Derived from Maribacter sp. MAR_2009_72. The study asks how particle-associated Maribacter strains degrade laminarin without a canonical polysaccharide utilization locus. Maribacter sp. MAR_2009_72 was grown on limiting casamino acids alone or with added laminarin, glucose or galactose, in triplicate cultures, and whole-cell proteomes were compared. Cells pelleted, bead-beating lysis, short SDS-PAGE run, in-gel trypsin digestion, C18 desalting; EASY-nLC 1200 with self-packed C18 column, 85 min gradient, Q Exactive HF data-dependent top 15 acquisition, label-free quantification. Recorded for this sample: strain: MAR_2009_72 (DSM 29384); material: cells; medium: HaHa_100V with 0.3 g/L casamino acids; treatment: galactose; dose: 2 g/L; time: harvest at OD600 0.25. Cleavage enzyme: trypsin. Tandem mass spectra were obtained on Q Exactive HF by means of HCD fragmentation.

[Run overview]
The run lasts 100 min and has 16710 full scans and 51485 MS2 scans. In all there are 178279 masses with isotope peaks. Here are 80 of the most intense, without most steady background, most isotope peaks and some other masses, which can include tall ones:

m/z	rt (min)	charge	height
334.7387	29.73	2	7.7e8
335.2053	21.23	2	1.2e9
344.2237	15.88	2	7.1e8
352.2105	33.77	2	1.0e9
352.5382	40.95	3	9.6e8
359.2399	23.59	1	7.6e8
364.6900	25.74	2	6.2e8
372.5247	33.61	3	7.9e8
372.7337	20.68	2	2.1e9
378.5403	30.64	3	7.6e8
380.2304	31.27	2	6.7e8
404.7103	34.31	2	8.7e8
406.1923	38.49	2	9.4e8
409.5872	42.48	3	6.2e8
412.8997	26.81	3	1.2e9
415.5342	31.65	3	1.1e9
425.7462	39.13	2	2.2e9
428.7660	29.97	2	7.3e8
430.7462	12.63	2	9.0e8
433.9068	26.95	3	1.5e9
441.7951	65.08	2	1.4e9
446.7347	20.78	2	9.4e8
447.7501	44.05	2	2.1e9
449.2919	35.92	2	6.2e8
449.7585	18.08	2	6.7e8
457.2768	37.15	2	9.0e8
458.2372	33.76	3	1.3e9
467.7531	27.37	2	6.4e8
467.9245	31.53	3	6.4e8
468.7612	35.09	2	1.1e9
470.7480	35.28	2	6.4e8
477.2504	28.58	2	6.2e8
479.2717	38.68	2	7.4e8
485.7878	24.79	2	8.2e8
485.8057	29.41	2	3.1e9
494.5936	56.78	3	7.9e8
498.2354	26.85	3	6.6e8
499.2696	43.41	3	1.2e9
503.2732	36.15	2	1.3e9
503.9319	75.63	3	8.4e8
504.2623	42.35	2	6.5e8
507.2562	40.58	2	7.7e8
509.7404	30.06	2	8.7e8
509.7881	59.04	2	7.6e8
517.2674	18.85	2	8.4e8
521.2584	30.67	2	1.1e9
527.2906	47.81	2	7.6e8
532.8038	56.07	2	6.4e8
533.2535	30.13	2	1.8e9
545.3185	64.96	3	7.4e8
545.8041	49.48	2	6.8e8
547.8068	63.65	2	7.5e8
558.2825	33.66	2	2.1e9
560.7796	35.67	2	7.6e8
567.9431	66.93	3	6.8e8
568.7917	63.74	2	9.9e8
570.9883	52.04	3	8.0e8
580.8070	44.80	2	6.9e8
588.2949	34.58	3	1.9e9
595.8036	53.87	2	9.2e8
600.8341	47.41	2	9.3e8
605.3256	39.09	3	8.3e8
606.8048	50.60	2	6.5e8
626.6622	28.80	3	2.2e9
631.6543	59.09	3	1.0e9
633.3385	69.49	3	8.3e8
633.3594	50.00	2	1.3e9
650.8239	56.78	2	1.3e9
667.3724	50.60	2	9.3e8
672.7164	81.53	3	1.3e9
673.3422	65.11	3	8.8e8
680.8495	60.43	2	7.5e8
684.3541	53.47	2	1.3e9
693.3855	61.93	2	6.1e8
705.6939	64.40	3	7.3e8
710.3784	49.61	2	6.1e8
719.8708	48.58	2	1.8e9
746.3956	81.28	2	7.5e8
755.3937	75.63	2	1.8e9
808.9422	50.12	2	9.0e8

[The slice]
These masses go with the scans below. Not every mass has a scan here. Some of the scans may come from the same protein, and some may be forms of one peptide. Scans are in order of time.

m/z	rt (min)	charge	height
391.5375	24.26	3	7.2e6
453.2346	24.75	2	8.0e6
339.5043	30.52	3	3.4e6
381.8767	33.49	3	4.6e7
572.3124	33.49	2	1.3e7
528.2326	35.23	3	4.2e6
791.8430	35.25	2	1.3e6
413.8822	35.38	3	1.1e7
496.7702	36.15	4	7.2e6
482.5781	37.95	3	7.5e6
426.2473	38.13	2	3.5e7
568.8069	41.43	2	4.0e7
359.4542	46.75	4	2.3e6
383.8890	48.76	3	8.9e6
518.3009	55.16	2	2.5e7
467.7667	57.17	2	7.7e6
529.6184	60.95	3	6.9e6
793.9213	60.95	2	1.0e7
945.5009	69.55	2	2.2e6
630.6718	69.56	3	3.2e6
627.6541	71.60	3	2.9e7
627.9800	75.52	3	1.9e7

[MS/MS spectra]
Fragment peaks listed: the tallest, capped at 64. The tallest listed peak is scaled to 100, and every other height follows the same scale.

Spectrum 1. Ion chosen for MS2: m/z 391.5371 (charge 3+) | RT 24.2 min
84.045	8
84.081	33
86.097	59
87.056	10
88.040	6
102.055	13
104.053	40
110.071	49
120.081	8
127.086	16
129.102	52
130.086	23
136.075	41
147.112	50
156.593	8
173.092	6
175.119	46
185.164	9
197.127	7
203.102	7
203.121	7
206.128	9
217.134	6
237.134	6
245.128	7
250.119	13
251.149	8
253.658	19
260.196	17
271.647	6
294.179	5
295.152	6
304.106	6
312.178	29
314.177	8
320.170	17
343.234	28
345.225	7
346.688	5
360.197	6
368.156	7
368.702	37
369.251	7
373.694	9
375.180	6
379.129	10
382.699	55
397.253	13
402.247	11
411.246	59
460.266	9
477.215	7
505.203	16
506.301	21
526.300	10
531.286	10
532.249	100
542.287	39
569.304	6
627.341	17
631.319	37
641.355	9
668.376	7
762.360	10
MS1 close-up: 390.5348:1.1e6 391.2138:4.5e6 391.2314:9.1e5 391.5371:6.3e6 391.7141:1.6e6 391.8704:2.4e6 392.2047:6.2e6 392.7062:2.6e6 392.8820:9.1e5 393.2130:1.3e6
Fragment ions:
175.12 y1 +R
312.18 y2 +H
156.59 y2 2+
411.25 y3 +V
206.13 y3 2+
542.29 y4 +M
271.65 y4 2+
641.36 y5 +V
320.17 b2 +RY
532.25 b4 +PD
631.32 b5 +V
762.36 b6 +M
295.15 y2-NH3
237.13 int. VH
88.04 immonium D
104.05 immonium M
110.07 immonium H
136.08 immonium Y
Matches:
- RYPDVMVHR (near certain)

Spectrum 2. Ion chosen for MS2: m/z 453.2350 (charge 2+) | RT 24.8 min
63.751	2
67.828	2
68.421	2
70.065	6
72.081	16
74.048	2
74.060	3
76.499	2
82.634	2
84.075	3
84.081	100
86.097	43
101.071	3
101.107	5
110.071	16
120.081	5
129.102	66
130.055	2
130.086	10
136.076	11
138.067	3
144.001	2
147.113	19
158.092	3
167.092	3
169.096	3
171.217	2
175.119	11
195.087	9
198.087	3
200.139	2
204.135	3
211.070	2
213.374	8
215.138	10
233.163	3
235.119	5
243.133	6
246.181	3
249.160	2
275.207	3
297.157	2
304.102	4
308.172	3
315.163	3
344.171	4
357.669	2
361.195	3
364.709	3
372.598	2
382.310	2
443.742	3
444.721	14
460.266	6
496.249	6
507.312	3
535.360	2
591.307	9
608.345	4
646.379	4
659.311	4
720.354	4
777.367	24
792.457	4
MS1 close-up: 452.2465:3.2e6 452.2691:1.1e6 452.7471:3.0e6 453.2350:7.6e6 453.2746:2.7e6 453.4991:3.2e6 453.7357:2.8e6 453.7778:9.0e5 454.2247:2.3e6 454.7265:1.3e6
Fragment ions:
175.12 y1 +R
361.20 y2 +W
460.27 y3 +V
591.31 y4 +M
720.35 y5 +E
777.37 y6 +G
315.16 b3 +KGE
158.09 y1-NH3
344.17 y2-NH3
169.10 b2-NH3
297.16 b3-H2O
357.67 b6-NH3 2+
101.11 a1
444.72 precursor-NH3 2+
72.08 immonium V
84.08 immonium K-NH3
Matches:
- KGEMVWR (near certain)

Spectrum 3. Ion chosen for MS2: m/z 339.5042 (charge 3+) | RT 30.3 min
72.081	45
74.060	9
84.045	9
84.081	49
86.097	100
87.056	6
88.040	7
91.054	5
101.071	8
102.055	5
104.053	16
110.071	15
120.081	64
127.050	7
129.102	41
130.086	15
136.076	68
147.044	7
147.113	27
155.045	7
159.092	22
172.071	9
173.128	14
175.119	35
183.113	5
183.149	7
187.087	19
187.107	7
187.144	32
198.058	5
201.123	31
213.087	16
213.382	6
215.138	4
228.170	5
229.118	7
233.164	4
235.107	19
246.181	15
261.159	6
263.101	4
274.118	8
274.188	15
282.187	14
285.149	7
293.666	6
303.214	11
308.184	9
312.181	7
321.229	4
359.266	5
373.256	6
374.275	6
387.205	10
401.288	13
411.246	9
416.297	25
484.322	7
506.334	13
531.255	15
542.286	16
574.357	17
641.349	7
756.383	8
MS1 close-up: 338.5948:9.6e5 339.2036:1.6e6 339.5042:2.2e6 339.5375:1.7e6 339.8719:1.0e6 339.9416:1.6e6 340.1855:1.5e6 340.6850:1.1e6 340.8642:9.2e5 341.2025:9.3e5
Compared with scan 1, this peptide measures about 156.10 Da lighter. Shared peaks include scan 1's y1, y2, y3, y4 and y5.
Fragment ions:
175.12 y1 +R
312.18 y2 +H
411.25 y3 +V
542.29 y4 +M
641.35 y5 +V
756.38 y6 +D
285.15 y7 3+ +P
72.08 immonium V
88.04 immonium D
104.05 immonium M
110.07 immonium H
136.08 immonium Y
Matches:
- YPDVMVHR (near certain)

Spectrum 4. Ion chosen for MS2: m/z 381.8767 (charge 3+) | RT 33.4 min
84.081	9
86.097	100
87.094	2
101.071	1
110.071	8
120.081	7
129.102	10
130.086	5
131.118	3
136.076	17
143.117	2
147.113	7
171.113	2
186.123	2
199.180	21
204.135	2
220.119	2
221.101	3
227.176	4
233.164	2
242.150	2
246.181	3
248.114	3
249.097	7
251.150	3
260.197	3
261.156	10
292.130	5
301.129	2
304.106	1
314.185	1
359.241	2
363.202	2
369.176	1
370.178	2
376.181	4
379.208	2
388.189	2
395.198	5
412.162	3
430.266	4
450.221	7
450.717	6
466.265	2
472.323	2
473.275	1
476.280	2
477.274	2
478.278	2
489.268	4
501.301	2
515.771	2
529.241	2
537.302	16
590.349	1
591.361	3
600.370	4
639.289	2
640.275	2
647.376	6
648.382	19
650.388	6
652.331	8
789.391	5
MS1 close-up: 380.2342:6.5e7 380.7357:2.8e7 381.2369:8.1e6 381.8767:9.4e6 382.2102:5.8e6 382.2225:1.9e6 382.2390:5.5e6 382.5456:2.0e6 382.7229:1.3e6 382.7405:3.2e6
Fragment ions:
147.11 y1 +K
204.14 y2 +G
261.16 y3 +G
376.18 y4 +D
489.27 y5 +L
652.33 y6 +Y
789.39 y7 +H
395.20 y7 2+
515.77 y9 2+ +LQ
227.18 b2 +LL
129.10 y1-H2O
130.09 y1-NH3
186.12 y2-H2O
450.22 y8-H2O 2+
450.72 y8-NH3 2+
199.18 a2
242.15 int. LQ
301.13 int. HY
379.21 int. LQH
529.24 int. HYLD
84.08 immonium K-NH3
86.10 immonium L/I
101.07 immonium Q
110.07 immonium H
136.08 immonium Y
Matches:
- LLQHYLDGGK (near certain)

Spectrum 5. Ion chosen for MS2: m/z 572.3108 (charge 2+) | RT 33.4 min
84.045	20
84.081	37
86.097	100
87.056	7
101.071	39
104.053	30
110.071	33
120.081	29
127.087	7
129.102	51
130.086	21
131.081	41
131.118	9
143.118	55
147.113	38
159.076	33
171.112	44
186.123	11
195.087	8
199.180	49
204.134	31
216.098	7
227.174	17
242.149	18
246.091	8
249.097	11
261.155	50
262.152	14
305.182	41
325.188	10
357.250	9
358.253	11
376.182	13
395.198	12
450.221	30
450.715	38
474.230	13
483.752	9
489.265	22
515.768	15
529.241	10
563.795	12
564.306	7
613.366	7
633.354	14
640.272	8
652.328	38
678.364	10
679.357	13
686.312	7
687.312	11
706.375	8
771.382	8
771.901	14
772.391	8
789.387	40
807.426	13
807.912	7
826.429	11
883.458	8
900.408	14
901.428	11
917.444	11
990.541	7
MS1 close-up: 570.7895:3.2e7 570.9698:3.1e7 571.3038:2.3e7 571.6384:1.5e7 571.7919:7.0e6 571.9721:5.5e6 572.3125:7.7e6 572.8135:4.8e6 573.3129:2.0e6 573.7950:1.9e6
The same neutral mass as scan 4, in a different charge state and at about the same time. The peaks in common include that scan's y2, y3, y4, y5, y6, y7, y7 2+ and y9 2+.
Fragment ions:
147.11 y1 +K
204.13 y2 +G
261.16 y3 +G
376.18 y4 +D
489.27 y5 +L
652.33 y6 +Y
789.39 y7 +H
395.20 y7 2+
917.44 y8 +Q
515.77 y9 2+ +L
227.17 b2 +LL
883.46 b7
129.10 y1-H2O
130.09 y1-NH3
186.12 y2-H2O
771.38 y7-H2O
450.22 y8-H2O 2+
450.72 y8-NH3 2+
199.18 a2
563.80 precursor-NH3 2+
242.15 int. LQ
529.24 int. HYLD
84.05 immonium Q-NH3
84.08 immonium K-NH3
86.10 immonium L/I
101.07 immonium Q
110.07 immonium H
Matches:
- LLQHYLDGGK (near certain)

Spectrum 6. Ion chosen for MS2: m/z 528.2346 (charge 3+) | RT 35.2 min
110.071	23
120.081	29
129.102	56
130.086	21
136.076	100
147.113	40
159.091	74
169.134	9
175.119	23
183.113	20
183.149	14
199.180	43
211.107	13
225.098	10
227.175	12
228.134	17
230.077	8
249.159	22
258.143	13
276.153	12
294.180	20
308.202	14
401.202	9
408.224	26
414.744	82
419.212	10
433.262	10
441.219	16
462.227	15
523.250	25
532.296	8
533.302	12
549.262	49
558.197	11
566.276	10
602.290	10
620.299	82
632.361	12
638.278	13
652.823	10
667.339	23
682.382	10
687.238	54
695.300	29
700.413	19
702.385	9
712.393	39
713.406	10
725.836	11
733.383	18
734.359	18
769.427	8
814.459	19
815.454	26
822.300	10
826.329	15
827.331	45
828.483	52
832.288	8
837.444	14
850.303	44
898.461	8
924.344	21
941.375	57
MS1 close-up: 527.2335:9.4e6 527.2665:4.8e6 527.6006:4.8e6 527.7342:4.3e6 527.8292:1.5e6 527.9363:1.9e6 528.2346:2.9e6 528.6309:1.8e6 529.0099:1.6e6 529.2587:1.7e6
Fragment ions:
175.12 y1 +R
462.23 y4 +SAE
549.26 y5 +S
620.30 y6 +A
733.38 y7 +L
225.10 b2 +HS
558.20 b5 +SDM
687.24 b6 +E
850.30 b7 +Y
602.29 y6-H2O
832.29 b7-H2O
110.07 immonium H
136.08 immonium Y
Matches:
- HSSDMEYLASSAER (very likely)

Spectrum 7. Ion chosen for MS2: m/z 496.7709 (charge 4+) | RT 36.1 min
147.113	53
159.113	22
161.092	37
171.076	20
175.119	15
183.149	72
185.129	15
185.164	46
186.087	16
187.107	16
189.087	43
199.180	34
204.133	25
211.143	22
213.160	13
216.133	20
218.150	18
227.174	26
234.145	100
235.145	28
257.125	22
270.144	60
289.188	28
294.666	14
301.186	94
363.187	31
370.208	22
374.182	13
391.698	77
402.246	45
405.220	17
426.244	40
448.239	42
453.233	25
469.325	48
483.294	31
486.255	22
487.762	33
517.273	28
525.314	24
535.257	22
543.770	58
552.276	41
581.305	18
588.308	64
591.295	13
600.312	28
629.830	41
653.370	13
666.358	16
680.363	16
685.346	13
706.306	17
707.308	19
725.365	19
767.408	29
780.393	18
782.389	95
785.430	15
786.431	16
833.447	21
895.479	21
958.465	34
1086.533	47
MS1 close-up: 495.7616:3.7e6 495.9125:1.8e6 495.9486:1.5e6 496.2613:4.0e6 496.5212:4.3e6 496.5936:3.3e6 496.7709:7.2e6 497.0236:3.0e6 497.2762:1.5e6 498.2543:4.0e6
Fragment ions:
147.11 y1 +K
204.13 y2 +G
301.19 y3 +P
680.36 y6 +HLE
581.31 y11 2+
629.83 y12 2+ +P
227.17 b2 +IL
483.29 b5 +AGQ
187.11 y2-NH3
685.35 y13-H2O 2+
833.45 b16-NH3 2+
199.18 a2
Matches:
- ILAGQIEPTSGHVHLEPGK via the M+1 peak (very likely)

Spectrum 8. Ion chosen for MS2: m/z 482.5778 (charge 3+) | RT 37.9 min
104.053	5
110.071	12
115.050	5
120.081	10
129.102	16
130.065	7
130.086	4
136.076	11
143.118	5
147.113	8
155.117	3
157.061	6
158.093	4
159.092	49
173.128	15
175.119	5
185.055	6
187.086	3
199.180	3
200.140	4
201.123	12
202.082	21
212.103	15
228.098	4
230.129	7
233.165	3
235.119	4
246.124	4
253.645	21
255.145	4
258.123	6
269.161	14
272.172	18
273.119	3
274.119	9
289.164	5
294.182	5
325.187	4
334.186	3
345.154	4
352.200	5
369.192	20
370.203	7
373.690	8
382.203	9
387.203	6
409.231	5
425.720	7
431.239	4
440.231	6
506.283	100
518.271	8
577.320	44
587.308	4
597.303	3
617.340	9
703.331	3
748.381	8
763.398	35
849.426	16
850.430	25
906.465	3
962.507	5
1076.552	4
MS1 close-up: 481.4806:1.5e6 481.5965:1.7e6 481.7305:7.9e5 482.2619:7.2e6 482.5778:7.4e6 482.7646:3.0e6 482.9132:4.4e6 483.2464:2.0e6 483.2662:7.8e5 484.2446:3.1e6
Fragment ions:
147.11 y1 +K
294.18 y2 +F
431.24 y3 +H
518.27 y4 +S
617.34 y5 +V
748.38 y6 +M
849.43 y7 +T
962.51 y8 +I
1076.55 y9 +N
587.31 y10 2+ +P
202.08 b2 +SN
273.12 b3 +A
597.30 b6 +PNI
129.10 y1-H2O
130.09 y1-NH3
185.06 b2-NH3
104.05 immonium M
110.07 immonium H
120.08 immonium F
Matches:
- SNAPNITMVSHFK (near certain)

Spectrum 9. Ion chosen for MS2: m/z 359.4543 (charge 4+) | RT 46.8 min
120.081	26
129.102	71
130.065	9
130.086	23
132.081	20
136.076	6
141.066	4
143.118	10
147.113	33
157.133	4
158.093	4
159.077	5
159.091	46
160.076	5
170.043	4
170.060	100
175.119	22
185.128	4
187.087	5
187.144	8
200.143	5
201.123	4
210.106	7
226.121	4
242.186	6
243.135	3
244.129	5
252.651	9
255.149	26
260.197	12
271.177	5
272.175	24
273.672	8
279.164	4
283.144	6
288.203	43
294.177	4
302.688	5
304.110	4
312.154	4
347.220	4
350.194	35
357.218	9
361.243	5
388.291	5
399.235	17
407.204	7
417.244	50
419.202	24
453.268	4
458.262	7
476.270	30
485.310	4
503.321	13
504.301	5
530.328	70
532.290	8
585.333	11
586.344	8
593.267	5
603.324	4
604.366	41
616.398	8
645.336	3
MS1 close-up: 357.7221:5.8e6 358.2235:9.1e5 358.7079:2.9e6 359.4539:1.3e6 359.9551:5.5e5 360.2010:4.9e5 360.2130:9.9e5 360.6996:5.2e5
Fragment ions:
147.11 y1 +K
260.20 y2 +I
388.29 y3 +K
503.32 y4 +D
616.40 y5 +L
419.20 b3 +FRD
210.11 b3 2+
532.29 b4 +L
603.32 b5 +A
129.10 y1-H2O
130.09 y1-NH3
242.19 y2-H2O
485.31 y4-H2O
120.08 immonium F
Matches:
- FRDLADTLDKIK (near certain)

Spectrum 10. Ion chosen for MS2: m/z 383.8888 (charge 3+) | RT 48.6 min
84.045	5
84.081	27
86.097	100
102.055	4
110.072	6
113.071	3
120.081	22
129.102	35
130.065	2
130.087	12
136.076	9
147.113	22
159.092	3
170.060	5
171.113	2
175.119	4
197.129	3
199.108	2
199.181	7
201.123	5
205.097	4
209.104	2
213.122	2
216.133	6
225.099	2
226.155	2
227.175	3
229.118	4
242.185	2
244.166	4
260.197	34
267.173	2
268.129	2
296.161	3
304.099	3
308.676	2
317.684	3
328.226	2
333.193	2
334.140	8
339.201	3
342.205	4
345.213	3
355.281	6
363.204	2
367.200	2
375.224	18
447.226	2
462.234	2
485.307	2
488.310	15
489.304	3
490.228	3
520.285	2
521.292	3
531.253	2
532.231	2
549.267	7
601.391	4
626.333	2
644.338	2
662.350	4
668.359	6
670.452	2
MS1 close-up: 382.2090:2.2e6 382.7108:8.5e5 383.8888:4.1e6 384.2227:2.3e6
Fragment ions:
147.11 y1 +K
260.20 y2 +L
375.22 y3 +D
488.31 y4 +I
601.39 y5 +L
216.13 b2 +SK
363.20 b3 +F
549.27 b5 +GE
662.35 b6 +L
129.10 y1-H2O
130.09 y1-NH3
242.19 y2-H2O
199.11 b2-NH3
531.25 b5-H2O
644.34 b6-H2O
199.18 int. LI-CO
201.12 int. ID-CO
205.10 int. FG
227.18 int. LI
229.12 int. ID
333.19 int. KFG
334.14 int. FGE
342.21 int. LID
447.23 int. FGEL
462.23 int. KFGE
84.05 immonium E-H2O
84.08 immonium K-NH3
86.10 immonium L/I
102.06 immonium E
120.08 immonium F
Matches:
- SKFGELIDLK (near certain)

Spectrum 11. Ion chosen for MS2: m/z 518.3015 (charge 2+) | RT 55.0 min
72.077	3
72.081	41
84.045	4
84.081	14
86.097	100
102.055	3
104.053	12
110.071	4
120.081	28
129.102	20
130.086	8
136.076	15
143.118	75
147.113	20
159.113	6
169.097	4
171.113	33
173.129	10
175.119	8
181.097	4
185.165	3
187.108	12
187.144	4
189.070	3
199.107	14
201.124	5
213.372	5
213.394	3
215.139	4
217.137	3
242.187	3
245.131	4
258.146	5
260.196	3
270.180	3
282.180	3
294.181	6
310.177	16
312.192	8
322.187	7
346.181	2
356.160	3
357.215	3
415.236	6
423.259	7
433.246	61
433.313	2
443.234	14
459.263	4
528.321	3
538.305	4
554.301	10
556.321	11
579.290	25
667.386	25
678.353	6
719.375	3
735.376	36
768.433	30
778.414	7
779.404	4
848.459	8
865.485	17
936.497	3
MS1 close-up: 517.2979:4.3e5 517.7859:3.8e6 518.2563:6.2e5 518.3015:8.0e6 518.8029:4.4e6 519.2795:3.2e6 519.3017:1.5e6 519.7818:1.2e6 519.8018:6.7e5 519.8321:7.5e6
Fragment ions:
147.11 y1 +K
310.18 y2 +Y
423.26 y3 +I
554.30 y4 +M
667.39 y5 +L
768.43 y6 +T
865.49 y7 +P
433.25 y7 2+
171.11 b2 +GL
129.10 y1-H2O
130.09 y1-NH3
848.46 y7-NH3
143.12 a2
181.10 int. PT-H2O
187.14 int. TL-CO
199.11 int. PT
215.14 int. TL
217.14 int. LM-CO
245.13 int. LM
294.18 int. LPT-H2O
312.19 int. LPT
346.18 int. TLM
443.23 int. PTLM
459.26 int. TLMI
556.32 int. PTLMI
719.38 int. PTLMIY
84.08 immonium K-NH3
86.10 immonium L/I
104.05 immonium M
136.08 immonium Y
Matches:
- GLPTLMIYK (near certain)
Another precursor seems to contribute: VSIGVGAEFR [z=2] - y1 175.12, b2 187.11, y2 322.19, b4 357.22, y5 579.29, y6 678.35, y7 735.38

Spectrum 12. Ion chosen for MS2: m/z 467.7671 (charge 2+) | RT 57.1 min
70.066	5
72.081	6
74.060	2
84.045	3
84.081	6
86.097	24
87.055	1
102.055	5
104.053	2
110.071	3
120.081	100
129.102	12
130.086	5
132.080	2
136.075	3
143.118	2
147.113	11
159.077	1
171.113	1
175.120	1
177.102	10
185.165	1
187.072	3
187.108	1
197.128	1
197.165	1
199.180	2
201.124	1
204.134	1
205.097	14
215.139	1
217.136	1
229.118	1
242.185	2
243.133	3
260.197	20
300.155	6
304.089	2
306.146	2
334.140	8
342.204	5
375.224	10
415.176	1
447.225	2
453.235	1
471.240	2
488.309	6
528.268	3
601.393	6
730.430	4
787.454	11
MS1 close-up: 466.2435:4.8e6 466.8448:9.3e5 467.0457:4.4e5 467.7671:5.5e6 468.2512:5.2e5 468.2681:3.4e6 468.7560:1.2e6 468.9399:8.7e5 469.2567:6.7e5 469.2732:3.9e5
Relative to scan 10, the neutral mass is about 215.12 Da lighter. Recurring here: scan 10's y1, y2, y3, y4 and y5. Moved by the same mass: that scan's b5 to 334.14 (b3 here), b6 to 447.23 (b4 here).
Fragment ions:
147.11 y1 +K
260.20 y2 +L
375.22 y3 +D
488.31 y4 +I
601.39 y5 +L
730.43 y6 +E
787.45 y7 +G
205.10 b2 +FG
334.14 b3 +E
447.23 b4 +L
129.10 y1-H2O
130.09 y1-NH3
242.19 y2-H2O
177.10 a2
306.15 a3
159.08 int. GE-CO
187.07 int. GE
201.12 int. ID-CO
215.14 int. EL-CO
229.12 int. ID
243.13 int. EL
300.16 int. GEL
342.20 int. LID
84.05 immonium E-H2O
84.08 immonium K-NH3
86.10 immonium L/I
102.06 immonium E
120.08 immonium F
Matches:
- FGELIDLK (very likely)

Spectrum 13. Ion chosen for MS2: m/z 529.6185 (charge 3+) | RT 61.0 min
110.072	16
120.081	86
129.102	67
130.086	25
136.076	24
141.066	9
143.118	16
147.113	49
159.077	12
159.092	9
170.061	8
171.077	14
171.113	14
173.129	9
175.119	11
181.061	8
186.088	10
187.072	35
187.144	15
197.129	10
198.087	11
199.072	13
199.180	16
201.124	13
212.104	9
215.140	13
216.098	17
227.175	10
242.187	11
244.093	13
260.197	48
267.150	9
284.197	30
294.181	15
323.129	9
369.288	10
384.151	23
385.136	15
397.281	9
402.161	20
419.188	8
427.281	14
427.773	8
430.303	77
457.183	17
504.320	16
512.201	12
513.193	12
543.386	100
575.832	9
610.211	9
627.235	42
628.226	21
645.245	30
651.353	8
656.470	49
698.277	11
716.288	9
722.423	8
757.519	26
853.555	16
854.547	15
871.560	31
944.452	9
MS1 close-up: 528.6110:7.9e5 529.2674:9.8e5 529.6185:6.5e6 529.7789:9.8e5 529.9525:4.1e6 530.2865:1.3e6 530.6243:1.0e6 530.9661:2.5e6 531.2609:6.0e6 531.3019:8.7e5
Fragment ions:
147.11 y1 +K
260.20 y2 +L
187.14 y3 2+ +I
430.30 y4 +G
543.39 y5 +I
656.47 y6 +L
757.52 y7 +T
871.56 y8 +N
216.10 b2 +QS
402.16 b4 +GE
645.25 b6 +QD
716.29 b7 +A
129.10 y1-H2O
130.09 y1-NH3
242.19 y2-H2O
853.56 y8-H2O
427.28 y8-H2O 2+
427.77 y8-NH3 2+
198.09 b2-H2O
199.07 b2-NH3
384.15 b4-H2O
385.14 b4-NH3
513.19 b5-NH3
627.24 b6-H2O
628.23 b6-NH3
698.28 b7-H2O
143.12 int. IG-CO
159.08 int. GE-CO
171.11 int. IG
186.09 int. AN
187.07 int. GE
197.13 int. TL-H2O
199.18 int. LI-CO
215.14 int. TL
227.18 int. LI
244.09 int. QD
284.20 int. LIG
397.28 int. LIGI
Matches:
- QSGEQDANTLIGILK (near certain)

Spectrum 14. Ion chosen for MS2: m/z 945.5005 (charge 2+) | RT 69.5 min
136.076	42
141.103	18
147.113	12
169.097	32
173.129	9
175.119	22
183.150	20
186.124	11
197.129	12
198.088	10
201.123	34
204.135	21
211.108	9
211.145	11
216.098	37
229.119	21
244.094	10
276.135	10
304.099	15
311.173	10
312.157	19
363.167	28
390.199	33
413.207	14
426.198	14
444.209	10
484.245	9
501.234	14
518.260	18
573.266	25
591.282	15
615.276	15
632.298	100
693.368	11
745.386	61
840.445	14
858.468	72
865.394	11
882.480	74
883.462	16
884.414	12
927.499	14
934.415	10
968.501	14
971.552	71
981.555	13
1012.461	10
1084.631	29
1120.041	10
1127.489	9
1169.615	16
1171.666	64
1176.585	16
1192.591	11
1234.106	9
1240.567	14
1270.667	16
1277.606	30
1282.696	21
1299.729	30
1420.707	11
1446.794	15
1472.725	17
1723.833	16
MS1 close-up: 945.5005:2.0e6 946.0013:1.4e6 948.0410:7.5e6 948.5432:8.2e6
Fragment ions:
147.11 y1 +K
204.14 y2 +G
390.20 y4 +GE
518.26 y5 +Q
632.30 y6 +N
745.39 y7 +I
858.47 y8 +L
971.55 y9 +L
1084.63 y10 +L
1171.67 y11 +S
1299.73 y12 +Q
1446.79 y13 +F
229.12 b2 +EV
444.21 b4 +TN
591.28 b5 +F
186.12 y2-H2O
501.23 y5-NH3
615.28 y6-NH3
1282.70 y12-NH3
211.11 b2-H2O
312.16 b3-H2O
426.20 b4-H2O
573.27 b5-H2O
201.12 a2
198.09 int. TN-H2O
216.10 int. TN
244.09 int. GEG
276.14 int. FQ
363.17 int. TNF
Matches:
- EVTNFQSLLLINQGEGK (near certain)

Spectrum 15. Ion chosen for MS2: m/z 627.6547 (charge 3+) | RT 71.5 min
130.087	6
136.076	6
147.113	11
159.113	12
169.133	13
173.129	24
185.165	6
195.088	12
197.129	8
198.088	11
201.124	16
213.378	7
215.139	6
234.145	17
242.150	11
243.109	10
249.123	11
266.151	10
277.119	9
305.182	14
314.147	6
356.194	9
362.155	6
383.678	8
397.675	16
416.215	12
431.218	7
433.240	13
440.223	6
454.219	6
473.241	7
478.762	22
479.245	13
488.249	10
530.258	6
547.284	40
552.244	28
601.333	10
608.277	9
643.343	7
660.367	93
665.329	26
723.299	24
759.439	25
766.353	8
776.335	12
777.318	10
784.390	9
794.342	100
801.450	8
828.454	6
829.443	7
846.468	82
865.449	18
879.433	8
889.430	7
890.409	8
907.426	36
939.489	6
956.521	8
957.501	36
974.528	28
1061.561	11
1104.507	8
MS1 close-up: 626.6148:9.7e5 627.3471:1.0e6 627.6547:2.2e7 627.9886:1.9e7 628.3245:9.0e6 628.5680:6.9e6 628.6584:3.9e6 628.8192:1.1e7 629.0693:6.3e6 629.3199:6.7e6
Fragment ions:
147.11 y1 +K
234.15 y2 +S
305.18 y3 +A
433.24 y4 +Q
547.28 y5 +N
660.37 y6 +L
759.44 y7 +V
846.47 y8 +S
974.53 y9 +Q
195.09 b2 +GH
608.28 b6
723.30 b7 +D
362.16 b7 2+
794.34 b8 +A
397.68 b8 2+
907.43 b9 +L
454.22 b9 2+
130.09 y1-NH3
416.22 y4-NH3
530.26 y5-NH3
643.34 y6-NH3
828.45 y8-H2O
829.44 y8-NH3
956.52 y9-H2O
957.50 y9-NH3
478.76 y9-H2O 2+
776.34 b8-H2O
777.32 b8-NH3
890.41 b9-NH3
1104.51 b11-H2O
766.35 a8
879.43 a9
242.15 int. LQ
243.11 int. NQ
314.15 int. NQA
356.19 int. LNQ
Matches:
- GHNGLEDALQSVLNQASK (near certain)

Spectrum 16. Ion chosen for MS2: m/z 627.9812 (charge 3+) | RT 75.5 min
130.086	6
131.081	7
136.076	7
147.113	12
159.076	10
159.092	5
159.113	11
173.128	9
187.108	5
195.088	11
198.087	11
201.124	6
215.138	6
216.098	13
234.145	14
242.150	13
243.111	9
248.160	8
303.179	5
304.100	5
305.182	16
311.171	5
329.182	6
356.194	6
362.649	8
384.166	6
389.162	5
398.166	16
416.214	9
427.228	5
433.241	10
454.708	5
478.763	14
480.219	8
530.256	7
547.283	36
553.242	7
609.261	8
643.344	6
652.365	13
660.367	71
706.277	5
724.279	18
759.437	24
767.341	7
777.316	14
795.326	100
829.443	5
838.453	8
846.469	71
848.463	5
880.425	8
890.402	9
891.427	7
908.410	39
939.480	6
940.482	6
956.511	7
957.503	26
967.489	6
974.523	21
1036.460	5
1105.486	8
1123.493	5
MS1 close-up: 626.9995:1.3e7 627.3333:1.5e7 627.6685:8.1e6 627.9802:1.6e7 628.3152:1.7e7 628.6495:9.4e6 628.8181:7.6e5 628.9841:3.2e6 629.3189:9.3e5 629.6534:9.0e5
Compared with scan 15, the neutral mass is about 0.98 Da heavier. The peaks in common include that scan's y2, y3, y4, y5, y6, y7, y8 and y9. Shifted by that mass, divided by the ion's charge: that scan's b6 to 609.26, b7 2+ to 362.65, b8 to 795.33, b8 2+ to 398.17, b9 to 908.41.
Fragment ions:
147.11 y1 +K
234.15 y2 +S
305.18 y3 +A
433.24 y4 +Q
547.28 y5 +N
660.37 y6 +L
759.44 y7 +V
846.47 y8 +S
974.52 y9 +Q
195.09 b2 +GH
480.22 b5 +N(deam)GL
609.26 b6 +E
362.65 b7 2+ +D
795.33 b8 +A
398.17 b8 2+
908.41 b9 +L
454.71 b9 2+
1036.46 b10 +Q
1123.49 b11 +S
130.09 y1-NH3
416.21 y4-NH3
530.26 y5-NH3
643.34 y6-NH3
829.44 y8-NH3
956.51 y9-H2O
957.50 y9-NH3
478.76 y9-H2O 2+
706.28 b7-H2O
777.32 b8-H2O
389.16 b8-H2O 2+
890.40 b9-H2O
1105.49 b11-H2O
553.24 b11-H2O 2+
131.08 int. AS-CO
159.08 int. AS
159.11 int. SV-CO
187.11 int. SV
198.09 int. QS-H2O
216.10 int. QS
242.15 int. LQ
243.11 int. NQ
311.17 int. LQS-H2O
329.18 int. LQS
356.19 int. LNQ
427.23 int. LNQA
Matches:
- GHN(deam)GLEDALQSVLNQASK (very likely)

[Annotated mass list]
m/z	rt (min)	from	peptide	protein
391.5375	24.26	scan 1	RYPDVMVHR	rnr
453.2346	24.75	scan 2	KGEMVWR	Thioredoxin 1 (A0ABY0USG4)
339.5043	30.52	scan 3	YPDVMVHR	rnr
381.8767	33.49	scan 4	LLQHYLDGGK	rnr
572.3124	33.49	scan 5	LLQHYLDGGK	rnr
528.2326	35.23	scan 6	HSSDMEYLASSAER	rnr
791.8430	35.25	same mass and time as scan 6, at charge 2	HSSDMEYLASSAER	rnr
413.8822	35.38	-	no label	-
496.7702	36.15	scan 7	ILAGQIEPTSGHVHLEPGK via the M+1 peak	-
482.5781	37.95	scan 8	SNAPNITMVSHFK	-
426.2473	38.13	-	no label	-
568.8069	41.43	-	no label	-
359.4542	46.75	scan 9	FRDLADTLDKIK	-
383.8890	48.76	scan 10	SKFGELIDLK	Thioredoxin 1 (A0ABY0USG4)
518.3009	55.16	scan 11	GLPTLMIYK	Thioredoxin 1 (A0ABY0USG4)
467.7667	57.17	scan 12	FGELIDLK	Thioredoxin 1 (A0ABY0USG4)
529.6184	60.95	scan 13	QSGEQDANTLIGILK	Thioredoxin 1 (A0ABY0USG4)
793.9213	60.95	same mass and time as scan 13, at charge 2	QSGEQDANTLIGILK	Thioredoxin 1 (A0ABY0USG4)
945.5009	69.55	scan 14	EVTNFQSLLLINQGEGK	-
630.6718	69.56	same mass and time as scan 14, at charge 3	EVTNFQSLLLINQGEGK	-
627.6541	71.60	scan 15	GHNGLEDALQSVLNQASK	-
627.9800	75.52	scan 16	GHN(deam)GLEDALQSVLNQASK	-

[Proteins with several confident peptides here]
- Scans 1, 3, 4, 5 and 6: 4 peptides of Ribonuclease R (rnr, A0A1H4KZ62, Maribacter dokdonensis). These scans cover residues 584-602 and 615-628 of its 730 residues.
- Scans 2, 10, 11, 12 and 13: 5 peptides of Thioredoxin 1 (SAMN05192545_2812, A0ABY0USG4, Maribacter dokdonensis). These scans cover residues 2-11 and 65-95 of its 98 residues.